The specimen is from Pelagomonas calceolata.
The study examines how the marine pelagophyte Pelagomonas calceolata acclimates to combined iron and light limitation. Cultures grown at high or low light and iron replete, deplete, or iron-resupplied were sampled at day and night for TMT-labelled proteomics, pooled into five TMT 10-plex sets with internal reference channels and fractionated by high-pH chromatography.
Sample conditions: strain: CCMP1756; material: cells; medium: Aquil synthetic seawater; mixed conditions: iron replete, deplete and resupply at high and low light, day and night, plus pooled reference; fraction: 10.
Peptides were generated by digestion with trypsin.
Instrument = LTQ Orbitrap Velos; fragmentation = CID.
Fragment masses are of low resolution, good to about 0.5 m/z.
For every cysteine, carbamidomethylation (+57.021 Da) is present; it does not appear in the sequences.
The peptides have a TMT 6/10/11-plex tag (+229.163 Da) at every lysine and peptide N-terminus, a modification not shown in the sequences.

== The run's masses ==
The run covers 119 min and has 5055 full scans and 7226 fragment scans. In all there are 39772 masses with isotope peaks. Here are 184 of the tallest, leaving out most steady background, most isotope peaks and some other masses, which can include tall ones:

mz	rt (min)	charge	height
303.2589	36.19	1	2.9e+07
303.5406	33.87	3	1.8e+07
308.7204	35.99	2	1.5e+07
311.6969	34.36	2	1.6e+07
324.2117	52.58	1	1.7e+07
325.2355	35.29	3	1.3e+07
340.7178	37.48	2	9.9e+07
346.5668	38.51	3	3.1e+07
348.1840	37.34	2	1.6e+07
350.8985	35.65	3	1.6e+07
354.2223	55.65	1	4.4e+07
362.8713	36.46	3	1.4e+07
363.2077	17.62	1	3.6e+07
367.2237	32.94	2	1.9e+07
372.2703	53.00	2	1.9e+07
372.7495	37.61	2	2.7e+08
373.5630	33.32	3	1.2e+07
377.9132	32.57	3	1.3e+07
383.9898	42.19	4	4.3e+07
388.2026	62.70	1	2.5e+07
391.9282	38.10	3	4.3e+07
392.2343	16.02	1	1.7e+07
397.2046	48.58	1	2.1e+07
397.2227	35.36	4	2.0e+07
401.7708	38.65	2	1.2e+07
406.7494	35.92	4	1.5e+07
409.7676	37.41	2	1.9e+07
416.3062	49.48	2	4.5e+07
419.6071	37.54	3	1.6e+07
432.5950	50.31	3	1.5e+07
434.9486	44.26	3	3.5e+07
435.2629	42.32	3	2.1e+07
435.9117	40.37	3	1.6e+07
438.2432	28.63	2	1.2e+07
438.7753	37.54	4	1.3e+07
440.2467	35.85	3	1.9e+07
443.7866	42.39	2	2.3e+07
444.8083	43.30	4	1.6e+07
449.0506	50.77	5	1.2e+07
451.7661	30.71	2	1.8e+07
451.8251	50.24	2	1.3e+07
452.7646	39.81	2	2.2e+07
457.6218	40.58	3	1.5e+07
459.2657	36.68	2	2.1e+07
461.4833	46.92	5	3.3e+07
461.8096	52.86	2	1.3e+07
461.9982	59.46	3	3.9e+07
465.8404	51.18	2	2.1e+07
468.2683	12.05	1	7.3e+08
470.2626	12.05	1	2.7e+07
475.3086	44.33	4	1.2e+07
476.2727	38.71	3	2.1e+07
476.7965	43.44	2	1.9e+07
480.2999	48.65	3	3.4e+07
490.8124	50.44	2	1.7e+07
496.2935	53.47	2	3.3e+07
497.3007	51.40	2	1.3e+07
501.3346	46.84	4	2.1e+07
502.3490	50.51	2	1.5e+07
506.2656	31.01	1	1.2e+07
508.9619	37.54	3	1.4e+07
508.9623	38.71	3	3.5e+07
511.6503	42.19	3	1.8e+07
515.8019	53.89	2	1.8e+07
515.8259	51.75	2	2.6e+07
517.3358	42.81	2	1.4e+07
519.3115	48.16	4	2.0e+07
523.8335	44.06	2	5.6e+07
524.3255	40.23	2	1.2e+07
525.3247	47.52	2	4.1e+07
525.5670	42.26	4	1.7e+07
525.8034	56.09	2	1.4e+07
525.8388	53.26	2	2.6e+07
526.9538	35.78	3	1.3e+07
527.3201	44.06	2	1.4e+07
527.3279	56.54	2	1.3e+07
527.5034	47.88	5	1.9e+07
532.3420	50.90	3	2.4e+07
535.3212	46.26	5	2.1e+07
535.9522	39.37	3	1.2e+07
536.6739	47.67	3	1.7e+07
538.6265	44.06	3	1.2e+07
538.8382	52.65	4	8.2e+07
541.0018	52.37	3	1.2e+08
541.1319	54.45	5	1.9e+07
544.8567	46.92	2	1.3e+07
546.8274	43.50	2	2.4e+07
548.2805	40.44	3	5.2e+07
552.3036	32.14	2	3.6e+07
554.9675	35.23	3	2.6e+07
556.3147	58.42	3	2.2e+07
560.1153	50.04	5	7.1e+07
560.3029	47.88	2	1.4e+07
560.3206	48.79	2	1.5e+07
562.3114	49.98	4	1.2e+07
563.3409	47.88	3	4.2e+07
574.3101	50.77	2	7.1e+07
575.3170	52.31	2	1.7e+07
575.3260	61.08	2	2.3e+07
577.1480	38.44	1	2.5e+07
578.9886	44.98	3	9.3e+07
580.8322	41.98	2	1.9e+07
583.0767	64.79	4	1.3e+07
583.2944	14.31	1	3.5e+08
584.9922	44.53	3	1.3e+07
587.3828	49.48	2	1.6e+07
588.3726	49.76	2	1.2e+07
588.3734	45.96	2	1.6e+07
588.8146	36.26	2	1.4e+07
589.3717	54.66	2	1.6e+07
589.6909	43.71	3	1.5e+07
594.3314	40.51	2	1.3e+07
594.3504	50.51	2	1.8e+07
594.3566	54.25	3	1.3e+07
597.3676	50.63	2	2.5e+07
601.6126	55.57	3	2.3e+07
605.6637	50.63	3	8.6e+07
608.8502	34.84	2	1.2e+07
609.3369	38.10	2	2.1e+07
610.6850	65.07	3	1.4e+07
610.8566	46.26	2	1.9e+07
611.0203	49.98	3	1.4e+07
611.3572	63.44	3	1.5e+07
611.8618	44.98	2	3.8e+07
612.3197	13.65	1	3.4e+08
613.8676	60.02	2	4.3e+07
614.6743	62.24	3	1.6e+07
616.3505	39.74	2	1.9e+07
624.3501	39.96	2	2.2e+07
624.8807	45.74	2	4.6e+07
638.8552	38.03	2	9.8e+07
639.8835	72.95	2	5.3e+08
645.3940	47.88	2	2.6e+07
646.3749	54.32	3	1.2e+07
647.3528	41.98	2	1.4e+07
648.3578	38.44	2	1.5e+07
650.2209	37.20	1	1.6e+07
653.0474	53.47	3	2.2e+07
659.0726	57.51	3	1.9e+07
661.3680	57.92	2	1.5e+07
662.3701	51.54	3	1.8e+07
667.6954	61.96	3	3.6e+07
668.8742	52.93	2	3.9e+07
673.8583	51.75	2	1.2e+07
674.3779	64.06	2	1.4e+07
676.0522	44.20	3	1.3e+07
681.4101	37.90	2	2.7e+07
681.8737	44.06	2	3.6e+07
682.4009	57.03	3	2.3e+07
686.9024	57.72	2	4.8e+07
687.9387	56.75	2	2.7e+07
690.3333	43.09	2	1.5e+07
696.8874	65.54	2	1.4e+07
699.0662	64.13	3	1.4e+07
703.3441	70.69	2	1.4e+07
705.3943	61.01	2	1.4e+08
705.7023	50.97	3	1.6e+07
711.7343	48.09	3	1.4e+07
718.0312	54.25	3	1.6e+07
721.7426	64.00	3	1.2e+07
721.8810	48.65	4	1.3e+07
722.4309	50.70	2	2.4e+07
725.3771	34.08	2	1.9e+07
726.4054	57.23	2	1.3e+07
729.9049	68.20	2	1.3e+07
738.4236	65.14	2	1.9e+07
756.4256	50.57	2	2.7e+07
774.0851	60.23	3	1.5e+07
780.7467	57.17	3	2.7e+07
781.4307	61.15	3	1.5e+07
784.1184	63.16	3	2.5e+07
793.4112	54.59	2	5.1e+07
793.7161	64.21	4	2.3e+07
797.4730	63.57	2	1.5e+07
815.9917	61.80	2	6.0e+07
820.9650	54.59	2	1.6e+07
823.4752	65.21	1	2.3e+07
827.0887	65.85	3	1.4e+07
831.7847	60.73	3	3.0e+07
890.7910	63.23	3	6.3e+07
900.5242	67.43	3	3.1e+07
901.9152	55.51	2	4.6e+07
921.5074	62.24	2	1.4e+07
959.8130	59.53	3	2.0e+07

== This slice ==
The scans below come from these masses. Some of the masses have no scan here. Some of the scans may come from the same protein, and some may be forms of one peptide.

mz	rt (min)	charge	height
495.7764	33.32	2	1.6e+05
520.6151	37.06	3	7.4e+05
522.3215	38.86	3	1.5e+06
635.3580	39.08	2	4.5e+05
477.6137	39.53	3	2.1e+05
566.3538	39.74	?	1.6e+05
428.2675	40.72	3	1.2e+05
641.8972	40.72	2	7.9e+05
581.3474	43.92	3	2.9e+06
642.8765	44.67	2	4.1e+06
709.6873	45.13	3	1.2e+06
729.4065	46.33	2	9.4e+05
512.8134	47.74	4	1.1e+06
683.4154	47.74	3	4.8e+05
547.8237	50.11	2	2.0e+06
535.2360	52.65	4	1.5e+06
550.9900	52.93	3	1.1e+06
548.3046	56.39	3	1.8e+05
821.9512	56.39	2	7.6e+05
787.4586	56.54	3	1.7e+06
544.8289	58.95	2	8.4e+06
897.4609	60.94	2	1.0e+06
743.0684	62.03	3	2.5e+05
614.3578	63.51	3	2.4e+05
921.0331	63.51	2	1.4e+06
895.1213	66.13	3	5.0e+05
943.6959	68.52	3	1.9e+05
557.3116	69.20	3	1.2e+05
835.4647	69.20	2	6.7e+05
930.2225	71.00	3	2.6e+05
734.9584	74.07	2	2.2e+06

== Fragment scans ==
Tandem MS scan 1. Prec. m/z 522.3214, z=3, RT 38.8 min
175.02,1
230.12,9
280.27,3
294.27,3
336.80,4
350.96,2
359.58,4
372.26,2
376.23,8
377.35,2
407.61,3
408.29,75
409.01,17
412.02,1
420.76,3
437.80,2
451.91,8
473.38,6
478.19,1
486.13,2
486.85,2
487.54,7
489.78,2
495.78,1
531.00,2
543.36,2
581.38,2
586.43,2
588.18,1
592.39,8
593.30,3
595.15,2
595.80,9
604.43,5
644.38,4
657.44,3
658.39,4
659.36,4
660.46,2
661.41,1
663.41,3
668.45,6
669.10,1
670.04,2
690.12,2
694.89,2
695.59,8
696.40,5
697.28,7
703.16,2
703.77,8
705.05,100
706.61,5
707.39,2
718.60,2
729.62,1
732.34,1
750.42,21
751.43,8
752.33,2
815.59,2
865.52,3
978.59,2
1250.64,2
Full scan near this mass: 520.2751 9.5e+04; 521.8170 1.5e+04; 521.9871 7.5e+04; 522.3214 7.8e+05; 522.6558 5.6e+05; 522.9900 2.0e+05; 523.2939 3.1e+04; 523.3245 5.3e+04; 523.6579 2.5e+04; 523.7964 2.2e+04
Peak annotations: y1 +K = 376.23, y3 +SE = 592.39, y4 +A = 663.41, y5 +S = 750.42, y6 +D = 865.52, y7 +L = 978.59, y7^2 = 489.78, b1^2 +K = 294.27, b3^2 +LD = 408.29, b4^2 +S = 451.91, b7^2 +ASE = 595.80, b7-H2O^2 = 586.43, y1 M+1 = 377.35, y3 M+1 = 593.30, y5 M+1 = 751.43
Call: KLDSASEK (confident, 99%)
Source protein: Myb-like domain-containing protein (PECAL_5P21380, A0A8J2SW60)

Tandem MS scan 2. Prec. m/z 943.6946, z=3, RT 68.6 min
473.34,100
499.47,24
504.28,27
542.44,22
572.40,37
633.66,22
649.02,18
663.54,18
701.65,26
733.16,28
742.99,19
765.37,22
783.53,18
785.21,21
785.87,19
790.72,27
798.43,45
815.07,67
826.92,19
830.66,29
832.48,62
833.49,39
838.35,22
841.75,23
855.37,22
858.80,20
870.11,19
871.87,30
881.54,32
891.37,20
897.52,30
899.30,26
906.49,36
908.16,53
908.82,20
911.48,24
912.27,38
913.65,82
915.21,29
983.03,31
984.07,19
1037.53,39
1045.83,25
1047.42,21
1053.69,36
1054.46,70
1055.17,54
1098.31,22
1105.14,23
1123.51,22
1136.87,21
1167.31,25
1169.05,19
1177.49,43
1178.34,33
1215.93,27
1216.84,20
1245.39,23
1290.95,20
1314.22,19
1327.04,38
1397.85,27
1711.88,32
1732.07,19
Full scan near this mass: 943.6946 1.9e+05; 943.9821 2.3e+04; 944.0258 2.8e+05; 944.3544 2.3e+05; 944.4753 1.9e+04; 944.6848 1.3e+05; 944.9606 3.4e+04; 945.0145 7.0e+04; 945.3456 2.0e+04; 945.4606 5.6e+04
Peak annotations: no ion series assigned
Call: unidentified

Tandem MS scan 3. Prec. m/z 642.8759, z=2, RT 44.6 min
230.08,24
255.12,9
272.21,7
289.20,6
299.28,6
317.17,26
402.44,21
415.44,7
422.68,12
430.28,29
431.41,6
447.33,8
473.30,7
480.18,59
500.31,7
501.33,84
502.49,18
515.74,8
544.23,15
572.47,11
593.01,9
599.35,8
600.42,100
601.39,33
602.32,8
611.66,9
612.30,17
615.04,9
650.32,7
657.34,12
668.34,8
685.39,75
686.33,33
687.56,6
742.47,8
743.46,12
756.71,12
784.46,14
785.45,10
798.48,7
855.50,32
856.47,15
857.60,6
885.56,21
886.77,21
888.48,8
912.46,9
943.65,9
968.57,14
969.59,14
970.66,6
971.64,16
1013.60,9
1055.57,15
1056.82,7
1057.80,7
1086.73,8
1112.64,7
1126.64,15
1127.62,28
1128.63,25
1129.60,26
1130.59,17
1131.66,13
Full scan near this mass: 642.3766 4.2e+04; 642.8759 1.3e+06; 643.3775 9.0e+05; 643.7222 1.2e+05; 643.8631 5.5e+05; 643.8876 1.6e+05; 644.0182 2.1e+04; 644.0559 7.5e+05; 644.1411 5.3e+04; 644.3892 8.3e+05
Peak annotations: y2 +PR = 272.21, y6 = 685.39, y7 +V = 784.46, y8 +A = 855.50, y9 +I = 968.57, b1 +S = 317.17, b2 +I = 430.28, b3 +A = 501.33, b4 +V = 600.42, b6 +PT = 798.48, b7 +N = 912.46, b8 +T = 1013.60, y2-NH3 = 255.12, y6-NH3 = 668.34, a1 = 289.20, a2 = 402.44, a3 = 473.30, a4 = 572.47, b2 M+1 = 431.41, b3 M+1 = 502.49, b4 M+1 = 601.39, y6 M+1 = 686.33, y8 M+1 = 856.47
Call: SIAVPTNTPR (fairly confident, 95%)
Source protein: Acetyl-CoA carboxylase (PCAL00307_LOCUS13123, A0A7S4E955)

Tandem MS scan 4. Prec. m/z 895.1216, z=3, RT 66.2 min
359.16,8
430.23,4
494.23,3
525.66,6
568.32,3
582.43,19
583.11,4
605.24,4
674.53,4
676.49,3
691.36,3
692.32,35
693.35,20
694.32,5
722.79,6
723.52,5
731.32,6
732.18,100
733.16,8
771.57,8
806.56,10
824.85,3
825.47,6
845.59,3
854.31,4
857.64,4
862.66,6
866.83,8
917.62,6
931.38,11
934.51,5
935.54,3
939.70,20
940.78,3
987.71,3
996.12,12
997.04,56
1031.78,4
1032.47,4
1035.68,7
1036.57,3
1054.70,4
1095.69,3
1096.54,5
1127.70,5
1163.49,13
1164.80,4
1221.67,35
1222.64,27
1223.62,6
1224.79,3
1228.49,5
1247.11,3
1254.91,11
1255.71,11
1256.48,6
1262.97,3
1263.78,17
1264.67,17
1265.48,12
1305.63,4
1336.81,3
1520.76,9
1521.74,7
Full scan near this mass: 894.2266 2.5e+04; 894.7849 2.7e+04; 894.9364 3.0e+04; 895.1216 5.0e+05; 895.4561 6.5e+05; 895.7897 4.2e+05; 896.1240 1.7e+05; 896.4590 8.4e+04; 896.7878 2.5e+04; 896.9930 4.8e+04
Peak annotations: y4 = 494.23, y7 +IAQ = 806.56, y8 +Q = 934.51, y9 +T = 1035.68, y10 +W = 1221.67, y11 +D = 1336.81, y13 +PS = 1520.76, y17^2 = 1127.70, b1 +E = 359.16, b2 +A = 430.23, b4 +FD = 692.32, b6^2 +KN = 582.43, b9^2 +PSD = 732.18, b12^2 +WTQ = 939.70, b13^2 +I = 996.12, b15^2 +AQ = 1095.69, b18^2 +GFD = 1254.91, y18^2 or b6 = 1163.49, y8 M+1 = 935.54, y9 M+1 = 1036.57, y10 M+1 = 1222.64, y13 M+1 = 1521.74
Call: EAFDKNPSDWTQIAQGFDR (confident, 99%)
Source protein: Myb-like domain-containing protein (PECAL_5P21380, A0A8J2SW60)

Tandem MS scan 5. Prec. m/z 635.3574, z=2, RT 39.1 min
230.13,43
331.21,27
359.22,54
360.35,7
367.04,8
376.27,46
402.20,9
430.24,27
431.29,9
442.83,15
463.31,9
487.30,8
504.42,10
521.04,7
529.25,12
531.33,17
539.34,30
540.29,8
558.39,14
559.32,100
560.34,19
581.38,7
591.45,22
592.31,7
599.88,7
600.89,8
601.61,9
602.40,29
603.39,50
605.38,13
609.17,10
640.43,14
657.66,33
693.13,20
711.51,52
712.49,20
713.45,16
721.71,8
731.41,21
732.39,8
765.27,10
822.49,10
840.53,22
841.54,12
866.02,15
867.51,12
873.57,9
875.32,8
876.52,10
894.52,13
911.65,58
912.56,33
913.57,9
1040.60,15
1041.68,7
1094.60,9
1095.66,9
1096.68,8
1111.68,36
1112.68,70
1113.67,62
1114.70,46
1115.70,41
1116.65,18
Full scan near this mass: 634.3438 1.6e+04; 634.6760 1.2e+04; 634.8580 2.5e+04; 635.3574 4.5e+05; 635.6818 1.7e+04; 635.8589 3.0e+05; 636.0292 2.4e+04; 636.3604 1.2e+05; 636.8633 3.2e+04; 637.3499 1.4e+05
Peak annotations: y1 +K = 376.27, y2 +Y = 539.34, y3 +T = 640.43, y4 +A = 711.51, y5 +E = 840.53, y6 +A = 911.65, b1 +E = 359.22, b2 +A = 430.24, b3 +E = 559.32, b5 +AT = 731.41, y5-H2O = 822.49, b6-H2O = 876.52, a1 = 331.21, a2 = 402.20, a3 = 531.33, a4 = 602.40, b6 or y6-NH3 = 894.52, b1 M+1 = 360.35, b2 M+1 = 431.29, y2 M+1 = 540.29, b3 M+1 = 560.34, y4 M+1 = 712.49, b5 M+1 = 732.39, y5 M+1 = 841.54, y6 M+1 = 912.56
Call: EAEATYK (confident, 99%)
Source protein: Spindle assembly abnormal protein 6 N-terminal domain-containing protein (PECAL_5P08190, A0A8J2SPA7)

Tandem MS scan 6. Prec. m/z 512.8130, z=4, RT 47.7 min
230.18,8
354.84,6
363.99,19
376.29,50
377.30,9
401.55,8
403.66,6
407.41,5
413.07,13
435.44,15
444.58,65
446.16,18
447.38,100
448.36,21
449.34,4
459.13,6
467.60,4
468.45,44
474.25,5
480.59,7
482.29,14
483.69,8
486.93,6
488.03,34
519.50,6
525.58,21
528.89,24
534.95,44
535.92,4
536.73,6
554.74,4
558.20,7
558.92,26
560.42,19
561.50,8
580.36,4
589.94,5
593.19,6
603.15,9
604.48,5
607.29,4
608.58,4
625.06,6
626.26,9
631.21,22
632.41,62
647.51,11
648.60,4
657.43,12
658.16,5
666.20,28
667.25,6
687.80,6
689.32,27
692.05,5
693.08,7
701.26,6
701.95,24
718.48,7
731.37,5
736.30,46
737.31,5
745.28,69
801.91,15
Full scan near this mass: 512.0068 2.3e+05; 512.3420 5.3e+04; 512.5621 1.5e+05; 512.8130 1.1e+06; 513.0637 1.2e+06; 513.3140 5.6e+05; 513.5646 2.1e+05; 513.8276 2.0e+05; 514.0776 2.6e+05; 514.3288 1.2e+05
Peak annotations: y1 +K = 376.29, y2 +A = 447.38, y3 +L = 560.42, y4 +S = 647.51, y5 +A = 718.48, b6^3 = 401.55, b7^2 +E = 666.20, b7^3 = 444.58, b9^2 +AS = 745.28, b10^2 +L = 801.91, b10^3 = 534.95, y1 M+1 = 377.30, y2 M+1 = 448.36, y3 M+1 = 561.50, y4 M+1 = 648.60
Call: SKREELEASLAK (confident, 99%)
Source protein: Acetyl-CoA carboxylase (PCAL00307_LOCUS13123, A0A7S4E955)

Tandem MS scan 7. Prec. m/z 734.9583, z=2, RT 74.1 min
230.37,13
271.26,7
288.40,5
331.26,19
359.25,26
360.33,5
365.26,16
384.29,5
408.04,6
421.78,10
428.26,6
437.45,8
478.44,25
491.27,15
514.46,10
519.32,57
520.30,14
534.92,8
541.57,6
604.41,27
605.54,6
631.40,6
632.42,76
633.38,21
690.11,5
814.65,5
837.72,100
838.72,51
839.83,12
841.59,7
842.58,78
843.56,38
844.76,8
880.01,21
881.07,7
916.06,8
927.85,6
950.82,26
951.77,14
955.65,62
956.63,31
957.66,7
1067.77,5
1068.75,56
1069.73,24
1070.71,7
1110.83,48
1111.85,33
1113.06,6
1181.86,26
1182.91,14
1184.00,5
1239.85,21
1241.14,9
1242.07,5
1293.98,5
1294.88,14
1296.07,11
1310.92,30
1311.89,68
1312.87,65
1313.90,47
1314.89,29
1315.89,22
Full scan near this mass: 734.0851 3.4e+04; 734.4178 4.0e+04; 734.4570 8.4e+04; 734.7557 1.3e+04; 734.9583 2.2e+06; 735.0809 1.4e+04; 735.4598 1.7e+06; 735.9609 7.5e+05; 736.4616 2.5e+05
Peak annotations: y2 +LR = 288.40, y4 +LI = 514.46, y7 +PLI = 837.72, y8 +L = 950.82, y9 +C = 1110.83, b1 +E = 359.25, b2 +C = 519.32, b3 +L = 632.42, b5 +PL = 842.58, b6 +I = 955.65, b7 +L = 1068.75, b8 +I = 1181.86, b9 +L = 1294.88, y2-NH3 = 271.26, y3-NH3 = 384.29, a1 = 331.26, a2 = 491.27, a3 = 604.41, a5 = 814.65, b1 M+1 = 360.33, b2 M+1 = 520.30, b3 M+1 = 633.38, y7 M+1 = 838.72, b5 M+1 = 843.56, y8 M+1 = 951.77, b6 M+1 = 956.63, b7 M+1 = 1069.73, y9 M+1 = 1111.85, b8 M+1 = 1182.91, b9 M+1 = 1296.07
Call: ECLPLILILR (confident, 99%)
Source protein: 40S ribosomal protein S4 (PECAL_3P09640, A0A8J2SF97)

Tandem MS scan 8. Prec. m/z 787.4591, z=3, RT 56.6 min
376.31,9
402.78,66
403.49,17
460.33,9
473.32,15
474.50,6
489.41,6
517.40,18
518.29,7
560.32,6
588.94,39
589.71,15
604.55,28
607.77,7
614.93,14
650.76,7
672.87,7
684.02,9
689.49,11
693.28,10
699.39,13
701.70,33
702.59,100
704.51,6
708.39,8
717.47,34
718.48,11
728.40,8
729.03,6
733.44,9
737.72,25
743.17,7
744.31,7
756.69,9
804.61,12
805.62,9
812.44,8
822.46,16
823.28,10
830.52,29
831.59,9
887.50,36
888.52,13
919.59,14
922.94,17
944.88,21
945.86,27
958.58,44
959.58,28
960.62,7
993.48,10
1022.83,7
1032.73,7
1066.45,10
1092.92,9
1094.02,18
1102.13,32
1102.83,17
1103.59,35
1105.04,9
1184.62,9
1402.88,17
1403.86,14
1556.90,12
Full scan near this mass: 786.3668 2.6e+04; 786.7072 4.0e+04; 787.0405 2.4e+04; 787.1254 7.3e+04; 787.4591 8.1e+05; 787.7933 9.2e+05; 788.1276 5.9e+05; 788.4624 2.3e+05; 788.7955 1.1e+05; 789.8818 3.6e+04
Peak annotations: y1 +K = 376.31, y2 +K = 733.44, y3 +A = 804.61, y3^2 = 402.78, y4 +D = 919.59, y4^2 = 460.33, y5 +L = 1032.73, y6^2 +S = 560.32, y7^2 +G = 588.94, y9 +PE = 1402.88, y9^2 = 701.70, y10^2 +A = 737.72, y12^2 +LG = 822.46, y14^2 +SI = 922.94, y16^2 +AE = 1022.83, b3 +SAE = 517.40, b5 +SI = 717.47, b6 +L = 830.52, b7 +G = 887.50, b8 +A = 958.58, b10 +PE = 1184.62, b14 = 1556.90, b16^2 +AK = 993.48, y10-H2O^2 = 728.40, b5-H2O = 699.39, b6-H2O = 812.44, a3 = 489.41, a5 = 689.49, b3 M+1 = 518.29, b5 M+1 = 718.48, b6 M+1 = 831.59, b7 M+1 = 888.52, b8 M+1 = 959.58, y9 M+1 = 1403.86
Call: SAESILGAPEGSLDAKK (confident, 99%)
Source protein: Myb-like domain-containing protein (PECAL_5P21380, A0A8J2SW60)

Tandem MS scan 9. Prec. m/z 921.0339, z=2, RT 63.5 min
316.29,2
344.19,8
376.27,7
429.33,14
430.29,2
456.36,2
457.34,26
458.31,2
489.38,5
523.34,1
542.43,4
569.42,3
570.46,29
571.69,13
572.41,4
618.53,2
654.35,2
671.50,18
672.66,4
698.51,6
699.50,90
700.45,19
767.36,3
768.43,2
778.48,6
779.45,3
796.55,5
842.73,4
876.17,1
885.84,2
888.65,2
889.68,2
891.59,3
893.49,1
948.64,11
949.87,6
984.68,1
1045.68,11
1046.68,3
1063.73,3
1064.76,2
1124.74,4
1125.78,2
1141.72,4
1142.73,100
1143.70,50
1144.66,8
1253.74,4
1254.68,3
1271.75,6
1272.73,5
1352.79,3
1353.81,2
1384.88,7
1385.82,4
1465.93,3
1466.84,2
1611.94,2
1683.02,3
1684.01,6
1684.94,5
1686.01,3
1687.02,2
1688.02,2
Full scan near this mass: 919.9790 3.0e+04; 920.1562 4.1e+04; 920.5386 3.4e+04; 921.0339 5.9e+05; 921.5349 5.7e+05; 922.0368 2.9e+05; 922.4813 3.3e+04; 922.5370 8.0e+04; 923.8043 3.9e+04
Peak annotations: y1 +K = 376.27, y2 +I = 489.38, y3 +E = 618.53, y5 +IC = 891.59, y6 +G = 948.64, y7 +P = 1045.68, y8 +P = 1142.73, y9 +E = 1271.75, y10 +L = 1384.88, b2 +GG = 344.19, b3 +I = 457.34, b4 +L = 570.46, b5 +E = 699.50, b6 +P = 796.55, b9 +PGI = 1063.73, b11 +CE = 1352.79, b12 +I = 1465.93, y8-H2O = 1124.74, y9-H2O = 1253.74, a2 = 316.29, a3 = 429.33, a4 = 542.43, a5 = 671.50, b3 M+1 = 458.31, b5 M+1 = 700.45, b9 M+1 = 1064.76, y8 M+1 = 1143.70, y9 M+1 = 1272.73, b11 M+1 = 1353.81, y10 M+1 = 1385.82, b12 M+1 = 1466.84
Call: GGILEPPGICEIK (confident, 99%)
Source protein: Acetyl-CoA carboxylase (PCAL00307_LOCUS13123, A0A7S4E955)

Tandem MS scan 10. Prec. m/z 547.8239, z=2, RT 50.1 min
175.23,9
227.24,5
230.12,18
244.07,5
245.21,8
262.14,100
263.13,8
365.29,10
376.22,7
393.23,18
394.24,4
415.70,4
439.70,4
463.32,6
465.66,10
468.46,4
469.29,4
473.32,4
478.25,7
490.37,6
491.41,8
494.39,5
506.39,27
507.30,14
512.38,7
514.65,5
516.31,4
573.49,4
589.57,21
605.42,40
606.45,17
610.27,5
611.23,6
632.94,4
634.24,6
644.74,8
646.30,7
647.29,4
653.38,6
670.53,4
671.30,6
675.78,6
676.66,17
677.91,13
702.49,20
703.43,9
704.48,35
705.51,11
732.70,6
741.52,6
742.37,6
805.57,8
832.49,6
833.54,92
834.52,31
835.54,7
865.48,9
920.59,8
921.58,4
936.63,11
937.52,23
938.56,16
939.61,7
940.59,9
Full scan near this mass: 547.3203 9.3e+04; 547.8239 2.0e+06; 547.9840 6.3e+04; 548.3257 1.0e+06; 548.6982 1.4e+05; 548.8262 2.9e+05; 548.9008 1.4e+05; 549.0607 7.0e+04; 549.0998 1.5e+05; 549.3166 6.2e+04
Peak annotations: y1 +R = 175.23, y2 +S = 262.14, y4 +VE = 490.37, y6 +LV = 702.49, b1 +Y = 393.23, b2 +L = 506.39, b3 +V = 605.42, b4 +V = 704.48, b5 +E = 833.54, b6 +S = 920.59, y2-NH3 = 245.21, y4-NH3 = 473.32, a1 = 365.29, a5 = 805.57, b1 M+1 = 394.24, b3 M+1 = 606.45, y6 M+1 = 703.43, b4 M+1 = 705.51, b5 M+1 = 834.52, b6 M+1 = 921.58
Call: YLVVESR (confident, 98%)
Source protein: Acetyl-CoA carboxylase (PCAL00307_LOCUS13123, A0A7S4E955)

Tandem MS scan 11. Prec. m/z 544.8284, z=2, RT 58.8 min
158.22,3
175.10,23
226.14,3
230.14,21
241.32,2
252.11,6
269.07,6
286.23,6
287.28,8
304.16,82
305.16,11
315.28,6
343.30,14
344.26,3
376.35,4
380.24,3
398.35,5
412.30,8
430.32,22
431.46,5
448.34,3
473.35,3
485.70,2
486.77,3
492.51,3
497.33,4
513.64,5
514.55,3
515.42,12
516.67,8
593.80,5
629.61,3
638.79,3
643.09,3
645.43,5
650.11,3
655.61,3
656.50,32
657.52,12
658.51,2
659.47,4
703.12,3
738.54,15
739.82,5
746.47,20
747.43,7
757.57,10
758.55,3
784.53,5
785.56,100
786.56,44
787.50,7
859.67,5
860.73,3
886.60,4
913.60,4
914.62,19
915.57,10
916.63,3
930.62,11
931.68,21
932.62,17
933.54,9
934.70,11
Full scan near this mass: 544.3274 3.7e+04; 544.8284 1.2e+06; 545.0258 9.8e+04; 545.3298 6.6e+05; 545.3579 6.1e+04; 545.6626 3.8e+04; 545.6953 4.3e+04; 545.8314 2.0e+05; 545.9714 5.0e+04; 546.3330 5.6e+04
Peak annotations: y1 +R = 175.10, y2 +E = 304.16, y5 +ILE = 659.47, y6 +S = 746.47, b1 +L = 343.30, b2 +S = 430.32, b4 +IL = 656.50, b5 +E = 785.56, b6 +E = 914.62, y1-NH3 = 158.22, y2-H2O = 286.23, b2-H2O = 412.30, a1 = 315.28, a3 = 515.42, a5 = 757.57, a6 = 886.60, b2 M+1 = 431.46, b4 M+1 = 657.52, y6 M+1 = 747.43, b5 M+1 = 786.56, b6 M+1 = 915.57
Call: LSILEER (fairly confident, 90%)
Source protein: 40S ribosomal protein S4 (PECAL_3P09640, A0A8J2SF97)

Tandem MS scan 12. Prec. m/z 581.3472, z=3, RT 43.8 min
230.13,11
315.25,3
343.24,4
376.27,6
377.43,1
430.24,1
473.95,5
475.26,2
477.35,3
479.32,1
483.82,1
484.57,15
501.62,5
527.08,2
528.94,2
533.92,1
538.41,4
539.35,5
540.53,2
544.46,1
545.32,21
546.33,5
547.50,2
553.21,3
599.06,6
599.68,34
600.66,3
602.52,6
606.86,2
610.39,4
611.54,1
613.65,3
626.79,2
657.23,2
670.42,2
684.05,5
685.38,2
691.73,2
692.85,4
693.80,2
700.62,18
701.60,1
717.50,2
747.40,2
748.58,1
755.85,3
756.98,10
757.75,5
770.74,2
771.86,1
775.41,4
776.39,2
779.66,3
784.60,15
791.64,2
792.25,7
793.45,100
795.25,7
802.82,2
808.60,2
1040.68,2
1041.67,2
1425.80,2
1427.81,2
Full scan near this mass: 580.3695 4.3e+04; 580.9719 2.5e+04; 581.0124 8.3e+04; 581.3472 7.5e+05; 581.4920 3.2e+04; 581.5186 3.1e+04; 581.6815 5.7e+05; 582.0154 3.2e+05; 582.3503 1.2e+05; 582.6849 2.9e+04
Peak annotations: y1 +K = 376.27, y2 +Y = 539.35, y3 +A = 610.39, y4^2 +K = 484.57, y6^2 +TE = 599.68, y8^2 +SD = 700.62, b1 +I = 343.24, b3 +SD = 545.32, b5 +TE = 775.41, b7^2 +KA = 602.52, b8^2 +Y = 684.05, a1 = 315.25, y1 M+1 = 377.43, y2 M+1 = 540.53, b3 M+1 = 546.33, y3 M+1 = 611.54, b5 M+1 = 776.39
Call: ISDTEKAYK (confident, 99%)
Source protein: 40S ribosomal protein S4 (PECAL_3P09640, A0A8J2SF97)

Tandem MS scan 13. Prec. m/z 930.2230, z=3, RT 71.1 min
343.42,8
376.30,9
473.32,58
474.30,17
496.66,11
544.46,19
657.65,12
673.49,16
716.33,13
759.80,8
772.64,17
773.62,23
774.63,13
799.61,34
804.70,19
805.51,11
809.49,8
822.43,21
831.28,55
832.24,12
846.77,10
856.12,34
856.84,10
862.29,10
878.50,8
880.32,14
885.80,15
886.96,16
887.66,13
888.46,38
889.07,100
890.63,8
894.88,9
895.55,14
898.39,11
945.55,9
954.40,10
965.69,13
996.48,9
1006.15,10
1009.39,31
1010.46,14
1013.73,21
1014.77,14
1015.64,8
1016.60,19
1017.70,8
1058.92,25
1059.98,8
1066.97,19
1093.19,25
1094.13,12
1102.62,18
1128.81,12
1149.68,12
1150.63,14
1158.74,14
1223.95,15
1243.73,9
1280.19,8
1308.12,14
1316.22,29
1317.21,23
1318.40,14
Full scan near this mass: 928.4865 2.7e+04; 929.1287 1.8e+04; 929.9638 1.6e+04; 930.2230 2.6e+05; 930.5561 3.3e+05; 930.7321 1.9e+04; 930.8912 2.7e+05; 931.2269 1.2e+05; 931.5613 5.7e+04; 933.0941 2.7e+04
Peak annotations: y1 +K = 376.30, y2 +P = 473.32, y4 +SL = 673.49, y5 +V = 772.64, y7 +LQ = 1013.73, y8 +D = 1128.81, y9 +D = 1243.73, y12^2 +GKD = 886.96, y15^2 +FIV = 1066.97, y18^2 +SNI = 1223.95, b1 +L = 343.42, b3 +SN = 544.46, b4 +I = 657.65, b5 +F = 804.70, b7 +IV = 1016.60, b9^2 +GK = 716.33, b10^2 +D = 773.62, b11^2 +D = 831.28, b12^2 +D = 888.46, b14^2 +LQ = 1009.39, b15^2 +V = 1058.92, b16^2 +S = 1102.62, b17^2 +L = 1158.74, y2 M+1 = 474.30, b5 M+1 = 805.51, y7 M+1 = 1014.77, b7 M+1 = 1017.70
Call: LSNIFIVGKDDDLQVSLPK (fairly confident, 90%)
Source protein: 40S ribosomal protein S4 (PECAL_3P09640, A0A8J2SF97)

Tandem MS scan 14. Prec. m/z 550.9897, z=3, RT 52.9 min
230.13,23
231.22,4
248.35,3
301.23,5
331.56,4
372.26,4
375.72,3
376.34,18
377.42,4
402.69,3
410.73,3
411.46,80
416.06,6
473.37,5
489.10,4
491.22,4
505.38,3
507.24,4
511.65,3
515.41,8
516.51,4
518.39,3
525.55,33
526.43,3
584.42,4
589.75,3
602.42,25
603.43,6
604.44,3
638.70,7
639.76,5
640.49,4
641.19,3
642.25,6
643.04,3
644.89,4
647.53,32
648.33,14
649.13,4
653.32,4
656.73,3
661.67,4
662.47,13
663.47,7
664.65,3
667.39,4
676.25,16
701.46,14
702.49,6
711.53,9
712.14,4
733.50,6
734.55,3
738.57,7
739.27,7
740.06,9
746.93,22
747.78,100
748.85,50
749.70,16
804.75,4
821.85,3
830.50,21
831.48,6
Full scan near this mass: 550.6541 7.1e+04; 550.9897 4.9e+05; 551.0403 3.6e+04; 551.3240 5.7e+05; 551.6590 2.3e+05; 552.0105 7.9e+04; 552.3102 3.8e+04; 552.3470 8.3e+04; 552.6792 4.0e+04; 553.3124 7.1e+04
Peak annotations: y1 +K = 376.34, y5^2 = 411.46, y7^2 +VE = 525.55, y10^2 +ATE = 676.25, b1 +A = 301.23, b2 +A = 372.26, b3 +T = 473.37, b4 +E = 602.42, b5 +V = 701.46, b6 +E = 830.50, y3-NH3 = 662.47, y1 M+1 = 377.42, b4 M+1 = 603.43, y3-NH3 M+1 = 663.47, b5 M+1 = 702.49, b6 M+1 = 831.48
Call: AATEVEAAFRK (confident, 99%)
Source protein: Ras-related protein Rab-7b (PECAL_4P09100, A0A8J2SNJ7)

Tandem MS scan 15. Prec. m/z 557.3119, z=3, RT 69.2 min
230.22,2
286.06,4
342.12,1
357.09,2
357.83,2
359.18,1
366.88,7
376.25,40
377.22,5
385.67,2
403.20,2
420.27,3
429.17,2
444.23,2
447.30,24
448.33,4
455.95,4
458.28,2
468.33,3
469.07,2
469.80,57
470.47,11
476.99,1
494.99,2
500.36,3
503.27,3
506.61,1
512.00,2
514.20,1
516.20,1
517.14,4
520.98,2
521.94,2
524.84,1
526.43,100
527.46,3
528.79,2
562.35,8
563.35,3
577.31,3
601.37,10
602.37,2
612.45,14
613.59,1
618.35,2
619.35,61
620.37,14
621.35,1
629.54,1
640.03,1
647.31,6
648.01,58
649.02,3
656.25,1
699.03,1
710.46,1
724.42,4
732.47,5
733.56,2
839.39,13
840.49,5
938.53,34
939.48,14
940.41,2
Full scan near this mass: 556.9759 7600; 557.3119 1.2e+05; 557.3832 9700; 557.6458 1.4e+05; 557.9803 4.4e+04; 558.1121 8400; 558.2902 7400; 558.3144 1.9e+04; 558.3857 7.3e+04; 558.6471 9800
Peak annotations: y1 +K = 376.25, y2 +A = 447.30, y3 +D = 562.35, y4 +G = 619.35, y5 +L = 732.47, y5^2 = 366.88, b3 +EFA = 577.31, b4 +F = 724.42, b5 +D = 839.39, b5^2 = 420.27, b6 +V = 938.53, b6^2 = 469.80, b7^2 +L = 526.43, b9^2 +GD = 612.45, b10^2 +A = 648.01, y4-H2O = 601.37, y1 M+1 = 377.22, y2 M+1 = 448.33, y3 M+1 = 563.35, y4 M+1 = 620.37, y5 M+1 = 733.56, b5 M+1 = 840.49, b6 M+1 = 939.48
Call: EFAFDVLGDAK (confident, 99%)
Source protein: Acetyl-CoA carboxylase (PCAL00307_LOCUS13123, A0A7S4E955)

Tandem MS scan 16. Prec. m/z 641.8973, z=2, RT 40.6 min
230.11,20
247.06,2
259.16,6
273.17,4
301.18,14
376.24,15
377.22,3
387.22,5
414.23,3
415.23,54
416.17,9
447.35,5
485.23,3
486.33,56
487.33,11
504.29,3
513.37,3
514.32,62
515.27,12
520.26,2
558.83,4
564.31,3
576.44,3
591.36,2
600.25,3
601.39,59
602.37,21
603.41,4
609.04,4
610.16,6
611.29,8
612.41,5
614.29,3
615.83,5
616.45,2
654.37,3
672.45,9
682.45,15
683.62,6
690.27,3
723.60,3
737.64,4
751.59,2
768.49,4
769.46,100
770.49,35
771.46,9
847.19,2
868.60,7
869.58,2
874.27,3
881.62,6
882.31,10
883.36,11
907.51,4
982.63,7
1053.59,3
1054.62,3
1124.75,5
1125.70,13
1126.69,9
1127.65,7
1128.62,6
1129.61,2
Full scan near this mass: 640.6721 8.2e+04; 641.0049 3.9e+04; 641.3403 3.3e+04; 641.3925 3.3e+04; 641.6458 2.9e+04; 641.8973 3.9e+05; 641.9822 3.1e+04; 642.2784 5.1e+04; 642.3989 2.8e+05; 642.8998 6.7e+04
Peak annotations: y1 +K = 376.24, y2 +Q = 504.29, y3 +P = 601.39, y4 +A = 672.45, y5 +P = 769.46, y6 +V = 868.60, y7 +N = 982.63, b1 +A = 301.18, b2 +N = 415.23, b3 +V = 514.32, b4 +P = 611.29, b5 +A = 682.45, b7 +PQ = 907.51, a1 = 273.17, a2 = 387.22, a3 = 486.33, y1 M+1 = 377.22, b2 M+1 = 416.17, b3 M+1 = 515.27, y3 M+1 = 602.37, b5 M+1 = 683.62, y5 M+1 = 770.49, y6 M+1 = 869.58
Call: ANVPAPQK (confident, 99%)
Source protein: Ubiquitin fusion degradation protein UFD1 (PCAL00307_LOCUS17630, A0A7S4A370)

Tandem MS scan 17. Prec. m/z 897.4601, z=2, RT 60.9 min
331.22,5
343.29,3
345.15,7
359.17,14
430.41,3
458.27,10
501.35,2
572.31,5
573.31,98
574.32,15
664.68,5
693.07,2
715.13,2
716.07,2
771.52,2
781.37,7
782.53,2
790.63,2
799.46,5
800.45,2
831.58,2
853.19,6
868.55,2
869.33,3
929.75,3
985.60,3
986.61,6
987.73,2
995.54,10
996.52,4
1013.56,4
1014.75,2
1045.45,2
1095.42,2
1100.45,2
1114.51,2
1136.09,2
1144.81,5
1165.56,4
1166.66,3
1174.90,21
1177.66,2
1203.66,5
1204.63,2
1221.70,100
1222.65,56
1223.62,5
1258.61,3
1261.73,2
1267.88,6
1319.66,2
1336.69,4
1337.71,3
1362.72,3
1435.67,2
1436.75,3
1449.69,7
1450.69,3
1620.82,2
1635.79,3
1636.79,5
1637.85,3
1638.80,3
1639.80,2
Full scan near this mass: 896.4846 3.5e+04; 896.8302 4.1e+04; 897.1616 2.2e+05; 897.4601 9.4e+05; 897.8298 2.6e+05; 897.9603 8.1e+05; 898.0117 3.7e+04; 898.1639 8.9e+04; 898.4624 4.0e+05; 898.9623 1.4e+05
Peak annotations: y3 +VAR = 345.15, y9 = 995.54, y11 +PE = 1221.70, y12 +D = 1336.69, y13 +V = 1435.67, b1 +E = 359.17, b2 +V = 458.27, b3 +D = 573.31, b5 +PE = 799.46, b7 +TI = 1013.56, b8 +S = 1100.45, b11 +FSD = 1449.69, y11-H2O = 1203.66, a1 = 331.22, a2 = 430.41, a7 = 985.60, b3 M+1 = 574.32, b5 M+1 = 800.45, b7 M+1 = 1014.75, y11 M+1 = 1222.65, y12 M+1 = 1337.71, b11 M+1 = 1450.69
Call: EVDPETISFSDVAR (confident, 99%)
Source protein: Myb-like domain-containing protein (PECAL_5P21380, A0A8J2SW60)

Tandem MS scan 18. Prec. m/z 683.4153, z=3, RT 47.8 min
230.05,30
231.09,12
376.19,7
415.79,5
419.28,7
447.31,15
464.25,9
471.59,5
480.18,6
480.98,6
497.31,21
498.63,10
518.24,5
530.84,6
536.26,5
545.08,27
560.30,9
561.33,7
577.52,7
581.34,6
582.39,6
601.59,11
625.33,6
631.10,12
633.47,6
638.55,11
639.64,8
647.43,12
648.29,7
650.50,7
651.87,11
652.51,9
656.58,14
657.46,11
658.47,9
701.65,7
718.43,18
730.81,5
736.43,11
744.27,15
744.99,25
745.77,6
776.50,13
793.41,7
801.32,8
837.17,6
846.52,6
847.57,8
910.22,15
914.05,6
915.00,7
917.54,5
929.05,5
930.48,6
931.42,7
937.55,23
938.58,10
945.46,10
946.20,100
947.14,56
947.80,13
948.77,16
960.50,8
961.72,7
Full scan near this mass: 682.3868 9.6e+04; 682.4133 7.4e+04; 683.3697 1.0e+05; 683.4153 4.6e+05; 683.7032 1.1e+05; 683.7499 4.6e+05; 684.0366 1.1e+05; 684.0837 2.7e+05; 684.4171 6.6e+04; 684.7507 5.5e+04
Same neutral mass as scan 6, at another charge and at about the same time. Shared peaks include scan 6's b9^2, y1, y2, y3, y4 and y5.
Peak annotations: y1 +K = 376.19, y2 +A = 447.31, y3 +L = 560.30, y4 +S = 647.43, y5 +A = 718.43, y6 +E = 847.57, y7 +L = 960.50, b6^2 = 601.59, b9^2 +EAS = 744.99, b9^3 = 497.31, b11^2 +LA = 837.17, b5^2 or y8^2 = 545.08, y4 M+1 = 648.29
Call: SKREELEASLAK (confident, 99%)
Source protein: Acetyl-CoA carboxylase (PCAL00307_LOCUS13123, A0A7S4E955)

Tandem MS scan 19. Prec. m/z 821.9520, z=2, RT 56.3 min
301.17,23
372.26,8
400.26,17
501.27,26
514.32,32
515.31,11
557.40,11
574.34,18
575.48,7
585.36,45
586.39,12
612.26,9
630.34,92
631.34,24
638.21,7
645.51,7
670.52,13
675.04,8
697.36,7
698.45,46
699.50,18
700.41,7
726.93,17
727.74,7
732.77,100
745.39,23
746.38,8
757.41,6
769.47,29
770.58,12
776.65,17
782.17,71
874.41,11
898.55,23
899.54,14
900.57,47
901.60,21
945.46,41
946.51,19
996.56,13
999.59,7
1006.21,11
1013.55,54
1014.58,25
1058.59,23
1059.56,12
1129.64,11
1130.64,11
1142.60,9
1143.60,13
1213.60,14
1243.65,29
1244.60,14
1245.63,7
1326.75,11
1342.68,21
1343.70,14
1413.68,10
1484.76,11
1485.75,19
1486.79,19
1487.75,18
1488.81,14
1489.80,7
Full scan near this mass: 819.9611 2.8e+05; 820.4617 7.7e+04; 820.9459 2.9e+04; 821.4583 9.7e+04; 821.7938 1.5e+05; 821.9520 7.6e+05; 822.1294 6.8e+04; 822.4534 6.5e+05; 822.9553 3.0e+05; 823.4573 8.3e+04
Peak annotations: y5 = 501.27, y6 +E = 630.34, y7 +D = 745.39, y8 +E = 874.41, y9 +A = 945.46, y10 +L = 1058.59, y11 +A = 1129.64, y12 +N = 1243.65, y13 +V = 1342.68, b1 +A = 301.17, b2 +V = 400.26, b3 +N = 514.32, b4 +A = 585.36, b5 +L = 698.45, b6 +A = 769.47, b7 +E = 898.55, b8 +D = 1013.55, b9 +E = 1142.60, b10 +A = 1213.60, b11 +L = 1326.75, y6-H2O = 612.26, b8-NH3 = 996.56, a2 = 372.26, a4 = 557.40, a5 = 670.52, b3 M+1 = 515.31, b4 M+1 = 586.39, y6 M+1 = 631.34, b5 M+1 = 699.50, y7 M+1 = 746.38, b6 M+1 = 770.58, b7 M+1 = 899.54, y9 M+1 = 946.51, b8 M+1 = 1014.58, y10 M+1 = 1059.56, y12 M+1 = 1244.60, y13 M+1 = 1343.70
Call: AVNALAEDEALAAR (confident, 99%)
Source protein: Uncharacterized protein (PECAL_3P15250, A0A8J2X2F1)

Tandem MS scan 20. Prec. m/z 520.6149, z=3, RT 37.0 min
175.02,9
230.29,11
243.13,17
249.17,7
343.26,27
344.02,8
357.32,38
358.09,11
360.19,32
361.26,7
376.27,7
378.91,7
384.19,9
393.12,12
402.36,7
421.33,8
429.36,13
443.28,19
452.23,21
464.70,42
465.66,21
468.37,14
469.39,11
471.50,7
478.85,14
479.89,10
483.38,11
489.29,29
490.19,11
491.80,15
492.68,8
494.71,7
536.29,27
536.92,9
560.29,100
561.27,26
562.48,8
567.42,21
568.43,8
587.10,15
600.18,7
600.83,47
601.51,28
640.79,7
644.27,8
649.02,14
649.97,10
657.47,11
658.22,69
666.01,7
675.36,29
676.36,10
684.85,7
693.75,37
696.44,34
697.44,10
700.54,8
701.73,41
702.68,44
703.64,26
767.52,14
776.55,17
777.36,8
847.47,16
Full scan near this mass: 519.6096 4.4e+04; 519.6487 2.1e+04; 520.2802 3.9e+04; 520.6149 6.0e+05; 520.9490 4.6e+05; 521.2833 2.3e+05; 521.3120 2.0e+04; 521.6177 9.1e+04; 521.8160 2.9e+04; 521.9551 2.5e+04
Peak annotations: y1 +R = 175.02, y3 +NA = 360.19, y4 +E = 489.29, y5 +A = 560.29, y6 +D = 675.36, y7 +T = 776.55, y8 +A = 847.47, b4^2 = 357.32, b6^2 +AT = 443.28, b8^2 +DA = 536.29, b9^2 +E = 600.83, b10^2 +N = 658.22, b11^2 +A = 693.75, y3-NH3 = 343.26, b2-NH3 = 468.37, b3-NH3 = 567.42, b4-NH3 = 696.44, b5-NH3 = 767.52, b7-H2O^2 = 491.80, b10-H2O^2 = 649.02, y3 M+1 = 361.26, y4 M+1 = 490.19, y5 M+1 = 561.27, b3-NH3 M+1 = 568.43, y6 M+1 = 676.36, b4-NH3 M+1 = 697.44, y7 M+1 = 777.36
Call: VRVEATDAENAR (confident, 99%)
Source protein: Spindle assembly abnormal protein 6 N-terminal domain-containing protein (PECAL_5P08190, A0A8J2SPA7)

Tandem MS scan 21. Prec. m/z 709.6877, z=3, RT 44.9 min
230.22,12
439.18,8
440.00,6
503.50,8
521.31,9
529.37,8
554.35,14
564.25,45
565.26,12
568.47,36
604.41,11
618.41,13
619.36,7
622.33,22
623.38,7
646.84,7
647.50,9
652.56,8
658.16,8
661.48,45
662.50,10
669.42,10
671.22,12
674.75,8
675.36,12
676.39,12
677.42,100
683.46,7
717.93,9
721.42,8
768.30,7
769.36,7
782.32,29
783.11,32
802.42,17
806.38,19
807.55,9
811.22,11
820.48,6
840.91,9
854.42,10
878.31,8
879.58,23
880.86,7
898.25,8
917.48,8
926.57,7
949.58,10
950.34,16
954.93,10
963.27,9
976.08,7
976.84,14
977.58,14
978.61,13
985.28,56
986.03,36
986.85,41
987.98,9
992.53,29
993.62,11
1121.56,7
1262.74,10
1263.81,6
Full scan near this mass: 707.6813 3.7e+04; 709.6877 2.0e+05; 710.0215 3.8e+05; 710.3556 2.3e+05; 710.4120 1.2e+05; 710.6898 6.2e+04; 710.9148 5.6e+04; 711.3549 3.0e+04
Peak annotations: y6 = 564.25, y8 +IE = 806.38, y10 +GE = 992.53, y11 +E = 1121.56, b3 +SGF = 521.31, b4 +T = 622.33, b5 +V = 721.42, b6^2 +R = 439.18, b8^2 +EE = 568.47, b10^2 +GE = 661.48, b11^2 +I = 717.93, b12^2 +E = 782.32, b13^2 +G = 811.22, b14^2 +S = 854.42, b15^2 +S = 898.25, b16^2 +G = 926.57, b17^2 +T = 976.84, y7-H2O = 675.36, b10-H2O^2 = 652.56, b4-H2O or y17^3 = 604.41, b16-H2O^2 or y9-H2O = 917.48, y6 M+1 = 565.26, b4 M+1 = 623.38, y8 M+1 = 807.55, y10 M+1 = 993.62
Call: SGFTVREEGEIEGSSGTR (confident, 99%)
Source protein: Histidine kinase/HSP90-like ATPase domain-containing protein (PECAL_2P31250, A0A8J2SGX1)

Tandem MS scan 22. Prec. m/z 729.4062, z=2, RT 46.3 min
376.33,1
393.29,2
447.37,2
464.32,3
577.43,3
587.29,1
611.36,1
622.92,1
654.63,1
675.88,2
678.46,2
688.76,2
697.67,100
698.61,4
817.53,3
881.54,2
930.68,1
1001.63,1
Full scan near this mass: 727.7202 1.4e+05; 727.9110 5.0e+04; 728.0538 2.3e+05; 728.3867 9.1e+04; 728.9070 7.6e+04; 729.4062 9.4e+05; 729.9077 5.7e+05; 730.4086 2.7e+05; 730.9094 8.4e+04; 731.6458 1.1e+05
Peak annotations: y1 +K = 376.33, y2 +A = 447.37, b1 +Y = 393.29, b2 +A = 464.32, b3 +I = 577.43, b4 +T = 678.46
Call: YAITGM[+15.9949]EAK (fairly confident, 90%)
Source protein: 40S ribosomal protein S4 (PECAL_3P09640, A0A8J2SF97)

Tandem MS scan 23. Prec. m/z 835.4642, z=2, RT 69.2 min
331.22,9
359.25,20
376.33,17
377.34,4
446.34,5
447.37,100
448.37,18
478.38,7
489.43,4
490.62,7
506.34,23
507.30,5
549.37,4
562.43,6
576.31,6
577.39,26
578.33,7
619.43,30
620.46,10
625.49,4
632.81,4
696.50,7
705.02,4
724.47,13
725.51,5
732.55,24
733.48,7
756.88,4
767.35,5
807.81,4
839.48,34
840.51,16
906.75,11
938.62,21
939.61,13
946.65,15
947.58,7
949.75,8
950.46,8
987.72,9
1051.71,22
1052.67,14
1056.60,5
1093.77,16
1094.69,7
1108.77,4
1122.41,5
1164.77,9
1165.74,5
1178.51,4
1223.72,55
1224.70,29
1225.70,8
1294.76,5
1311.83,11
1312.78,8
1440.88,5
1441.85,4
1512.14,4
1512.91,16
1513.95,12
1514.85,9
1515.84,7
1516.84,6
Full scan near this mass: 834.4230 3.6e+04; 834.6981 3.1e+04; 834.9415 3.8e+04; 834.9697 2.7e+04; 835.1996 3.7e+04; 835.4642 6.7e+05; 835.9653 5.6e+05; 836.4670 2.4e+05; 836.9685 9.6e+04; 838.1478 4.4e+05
Same neutral mass as scan 15, at another charge and at about the same time. Shared peaks include scan 15's b4, b5, b6, y1, y2, y3, y4 and y5.
Peak annotations: y1 +K = 376.33, y2 +A = 447.37, y3 +D = 562.43, y4 +G = 619.43, y5 +L = 732.55, y7 +DV = 946.65, y8 +F = 1093.77, y9 +A = 1164.77, y10 +F = 1311.83, b1 +E = 359.25, b2 +F = 506.34, b3 +A = 577.39, b4 +F = 724.47, b5 +D = 839.48, b6 +V = 938.62, b7 +L = 1051.71, b8 +G = 1108.77, b9 +D = 1223.72, a1 = 331.22, a2 = 478.38, a3 = 549.37, a4 = 696.50, y1 M+1 = 377.34, y2 M+1 = 448.37, b2 M+1 = 507.30, b3 M+1 = 578.33, y4 M+1 = 620.46, b4 M+1 = 725.51, y5 M+1 = 733.48, b5 M+1 = 840.51, b6 M+1 = 939.61, y7 M+1 = 947.58, b7 M+1 = 1052.67, y8 M+1 = 1094.69, y9 M+1 = 1165.74, b9 M+1 = 1224.70, y10 M+1 = 1312.78
Call: EFAFDVLGDAK (confident, 99%)
Source protein: Acetyl-CoA carboxylase (PCAL00307_LOCUS13123, A0A7S4E955)

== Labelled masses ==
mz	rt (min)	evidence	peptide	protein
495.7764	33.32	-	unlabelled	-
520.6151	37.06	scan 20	VRVEATDAENAR	Spindle assembly abnormal protein 6 N-terminal domain-containing protein (A0A8J2SPA7)
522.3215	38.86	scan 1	KLDSASEK	Myb-like domain-containing protein (A0A8J2SW60)
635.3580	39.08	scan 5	EAEATYK	Spindle assembly abnormal protein 6 N-terminal domain-containing protein (A0A8J2SPA7)
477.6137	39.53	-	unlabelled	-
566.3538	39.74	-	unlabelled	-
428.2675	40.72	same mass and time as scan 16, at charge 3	ANVPAPQK	Ubiquitin fusion degradation protein UFD1 (A0A7S4A370)
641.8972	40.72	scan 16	ANVPAPQK	Ubiquitin fusion degradation protein UFD1 (A0A7S4A370)
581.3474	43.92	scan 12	ISDTEKAYK	40S ribosomal protein S4 (A0A8J2SF97)
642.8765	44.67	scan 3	SIAVPTNTPR	Acetyl-CoA carboxylase (A0A7S4E955)
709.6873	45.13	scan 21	SGFTVREEGEIEGSSGTR	Histidine kinase/HSP90-like ATPase domain-containing protein (A0A8J2SGX1)
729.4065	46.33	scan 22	YAITGM[+15.9949]EAK	40S ribosomal protein S4 (A0A8J2SF97)
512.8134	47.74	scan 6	SKREELEASLAK	Acetyl-CoA carboxylase (A0A7S4E955)
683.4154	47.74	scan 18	SKREELEASLAK	Acetyl-CoA carboxylase (A0A7S4E955)
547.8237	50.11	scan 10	YLVVESR	Acetyl-CoA carboxylase (A0A7S4E955)
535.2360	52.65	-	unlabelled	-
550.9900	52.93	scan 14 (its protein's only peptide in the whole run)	AATEVEAAFRK	Ras-related protein Rab-7b (A0A8J2SNJ7) (rests on one peptide)
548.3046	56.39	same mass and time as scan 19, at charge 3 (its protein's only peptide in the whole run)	AVNALAEDEALAAR	Uncharacterized protein (A0A8J2X2F1) (rests on one peptide)
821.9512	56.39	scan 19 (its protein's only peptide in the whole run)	AVNALAEDEALAAR	Uncharacterized protein (A0A8J2X2F1) (rests on one peptide)
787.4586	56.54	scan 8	SAESILGAPEGSLDAKK	Myb-like domain-containing protein (A0A8J2SW60)
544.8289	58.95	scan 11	LSILEER	40S ribosomal protein S4 (A0A8J2SF97)
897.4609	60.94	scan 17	EVDPETISFSDVAR	Myb-like domain-containing protein (A0A8J2SW60)
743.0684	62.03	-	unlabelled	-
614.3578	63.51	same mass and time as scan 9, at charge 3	GGILEPPGICEIK	Acetyl-CoA carboxylase (A0A7S4E955)
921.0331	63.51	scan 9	GGILEPPGICEIK	Acetyl-CoA carboxylase (A0A7S4E955)
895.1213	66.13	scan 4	EAFDKNPSDWTQIAQGFDR	Myb-like domain-containing protein (A0A8J2SW60)
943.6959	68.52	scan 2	unlabelled	-
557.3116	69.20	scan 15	EFAFDVLGDAK	Acetyl-CoA carboxylase (A0A7S4E955)
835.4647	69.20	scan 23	EFAFDVLGDAK	Acetyl-CoA carboxylase (A0A7S4E955)
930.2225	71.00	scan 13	LSNIFIVGKDDDLQVSLPK	40S ribosomal protein S4 (A0A8J2SF97)
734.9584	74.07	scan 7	ECLPLILILR	40S ribosomal protein S4 (A0A8J2SF97)

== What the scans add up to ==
- Scans 1, 4, 8 and 17: 4 peptides of Myb-like domain-containing protein (PECAL_5P21380, A0A8J2SW60). These scans cover residues 40-56, 208-226, 282-295 and 322-329 of its 403 residues.
- Scans 3, 6, 9, 10, 15, 18 and 23: 5 peptides of Acetyl-CoA carboxylase (PCAL00307_LOCUS13123, A0A7S4E955). These scans cover residues 68-78, 548-557, 573-584, 819-825 and 1615-1627 of its 1798 residues.
- Scans 5 and 20: 2 peptides of Spindle assembly abnormal protein 6 N-terminal domain-containing protein (PECAL_5P08190, A0A8J2SPA7). These scans cover residues 229-235 and 304-315 of its 591 residues.
- Scans 7, 11, 12, 13 and 22: 5 peptides of 40S ribosomal protein S4 (PECAL_3P09640, A0A8J2SF97). These scans cover residues 40-49, 54-62, 114-122, 222-240 and 246-252 of its 260 residues.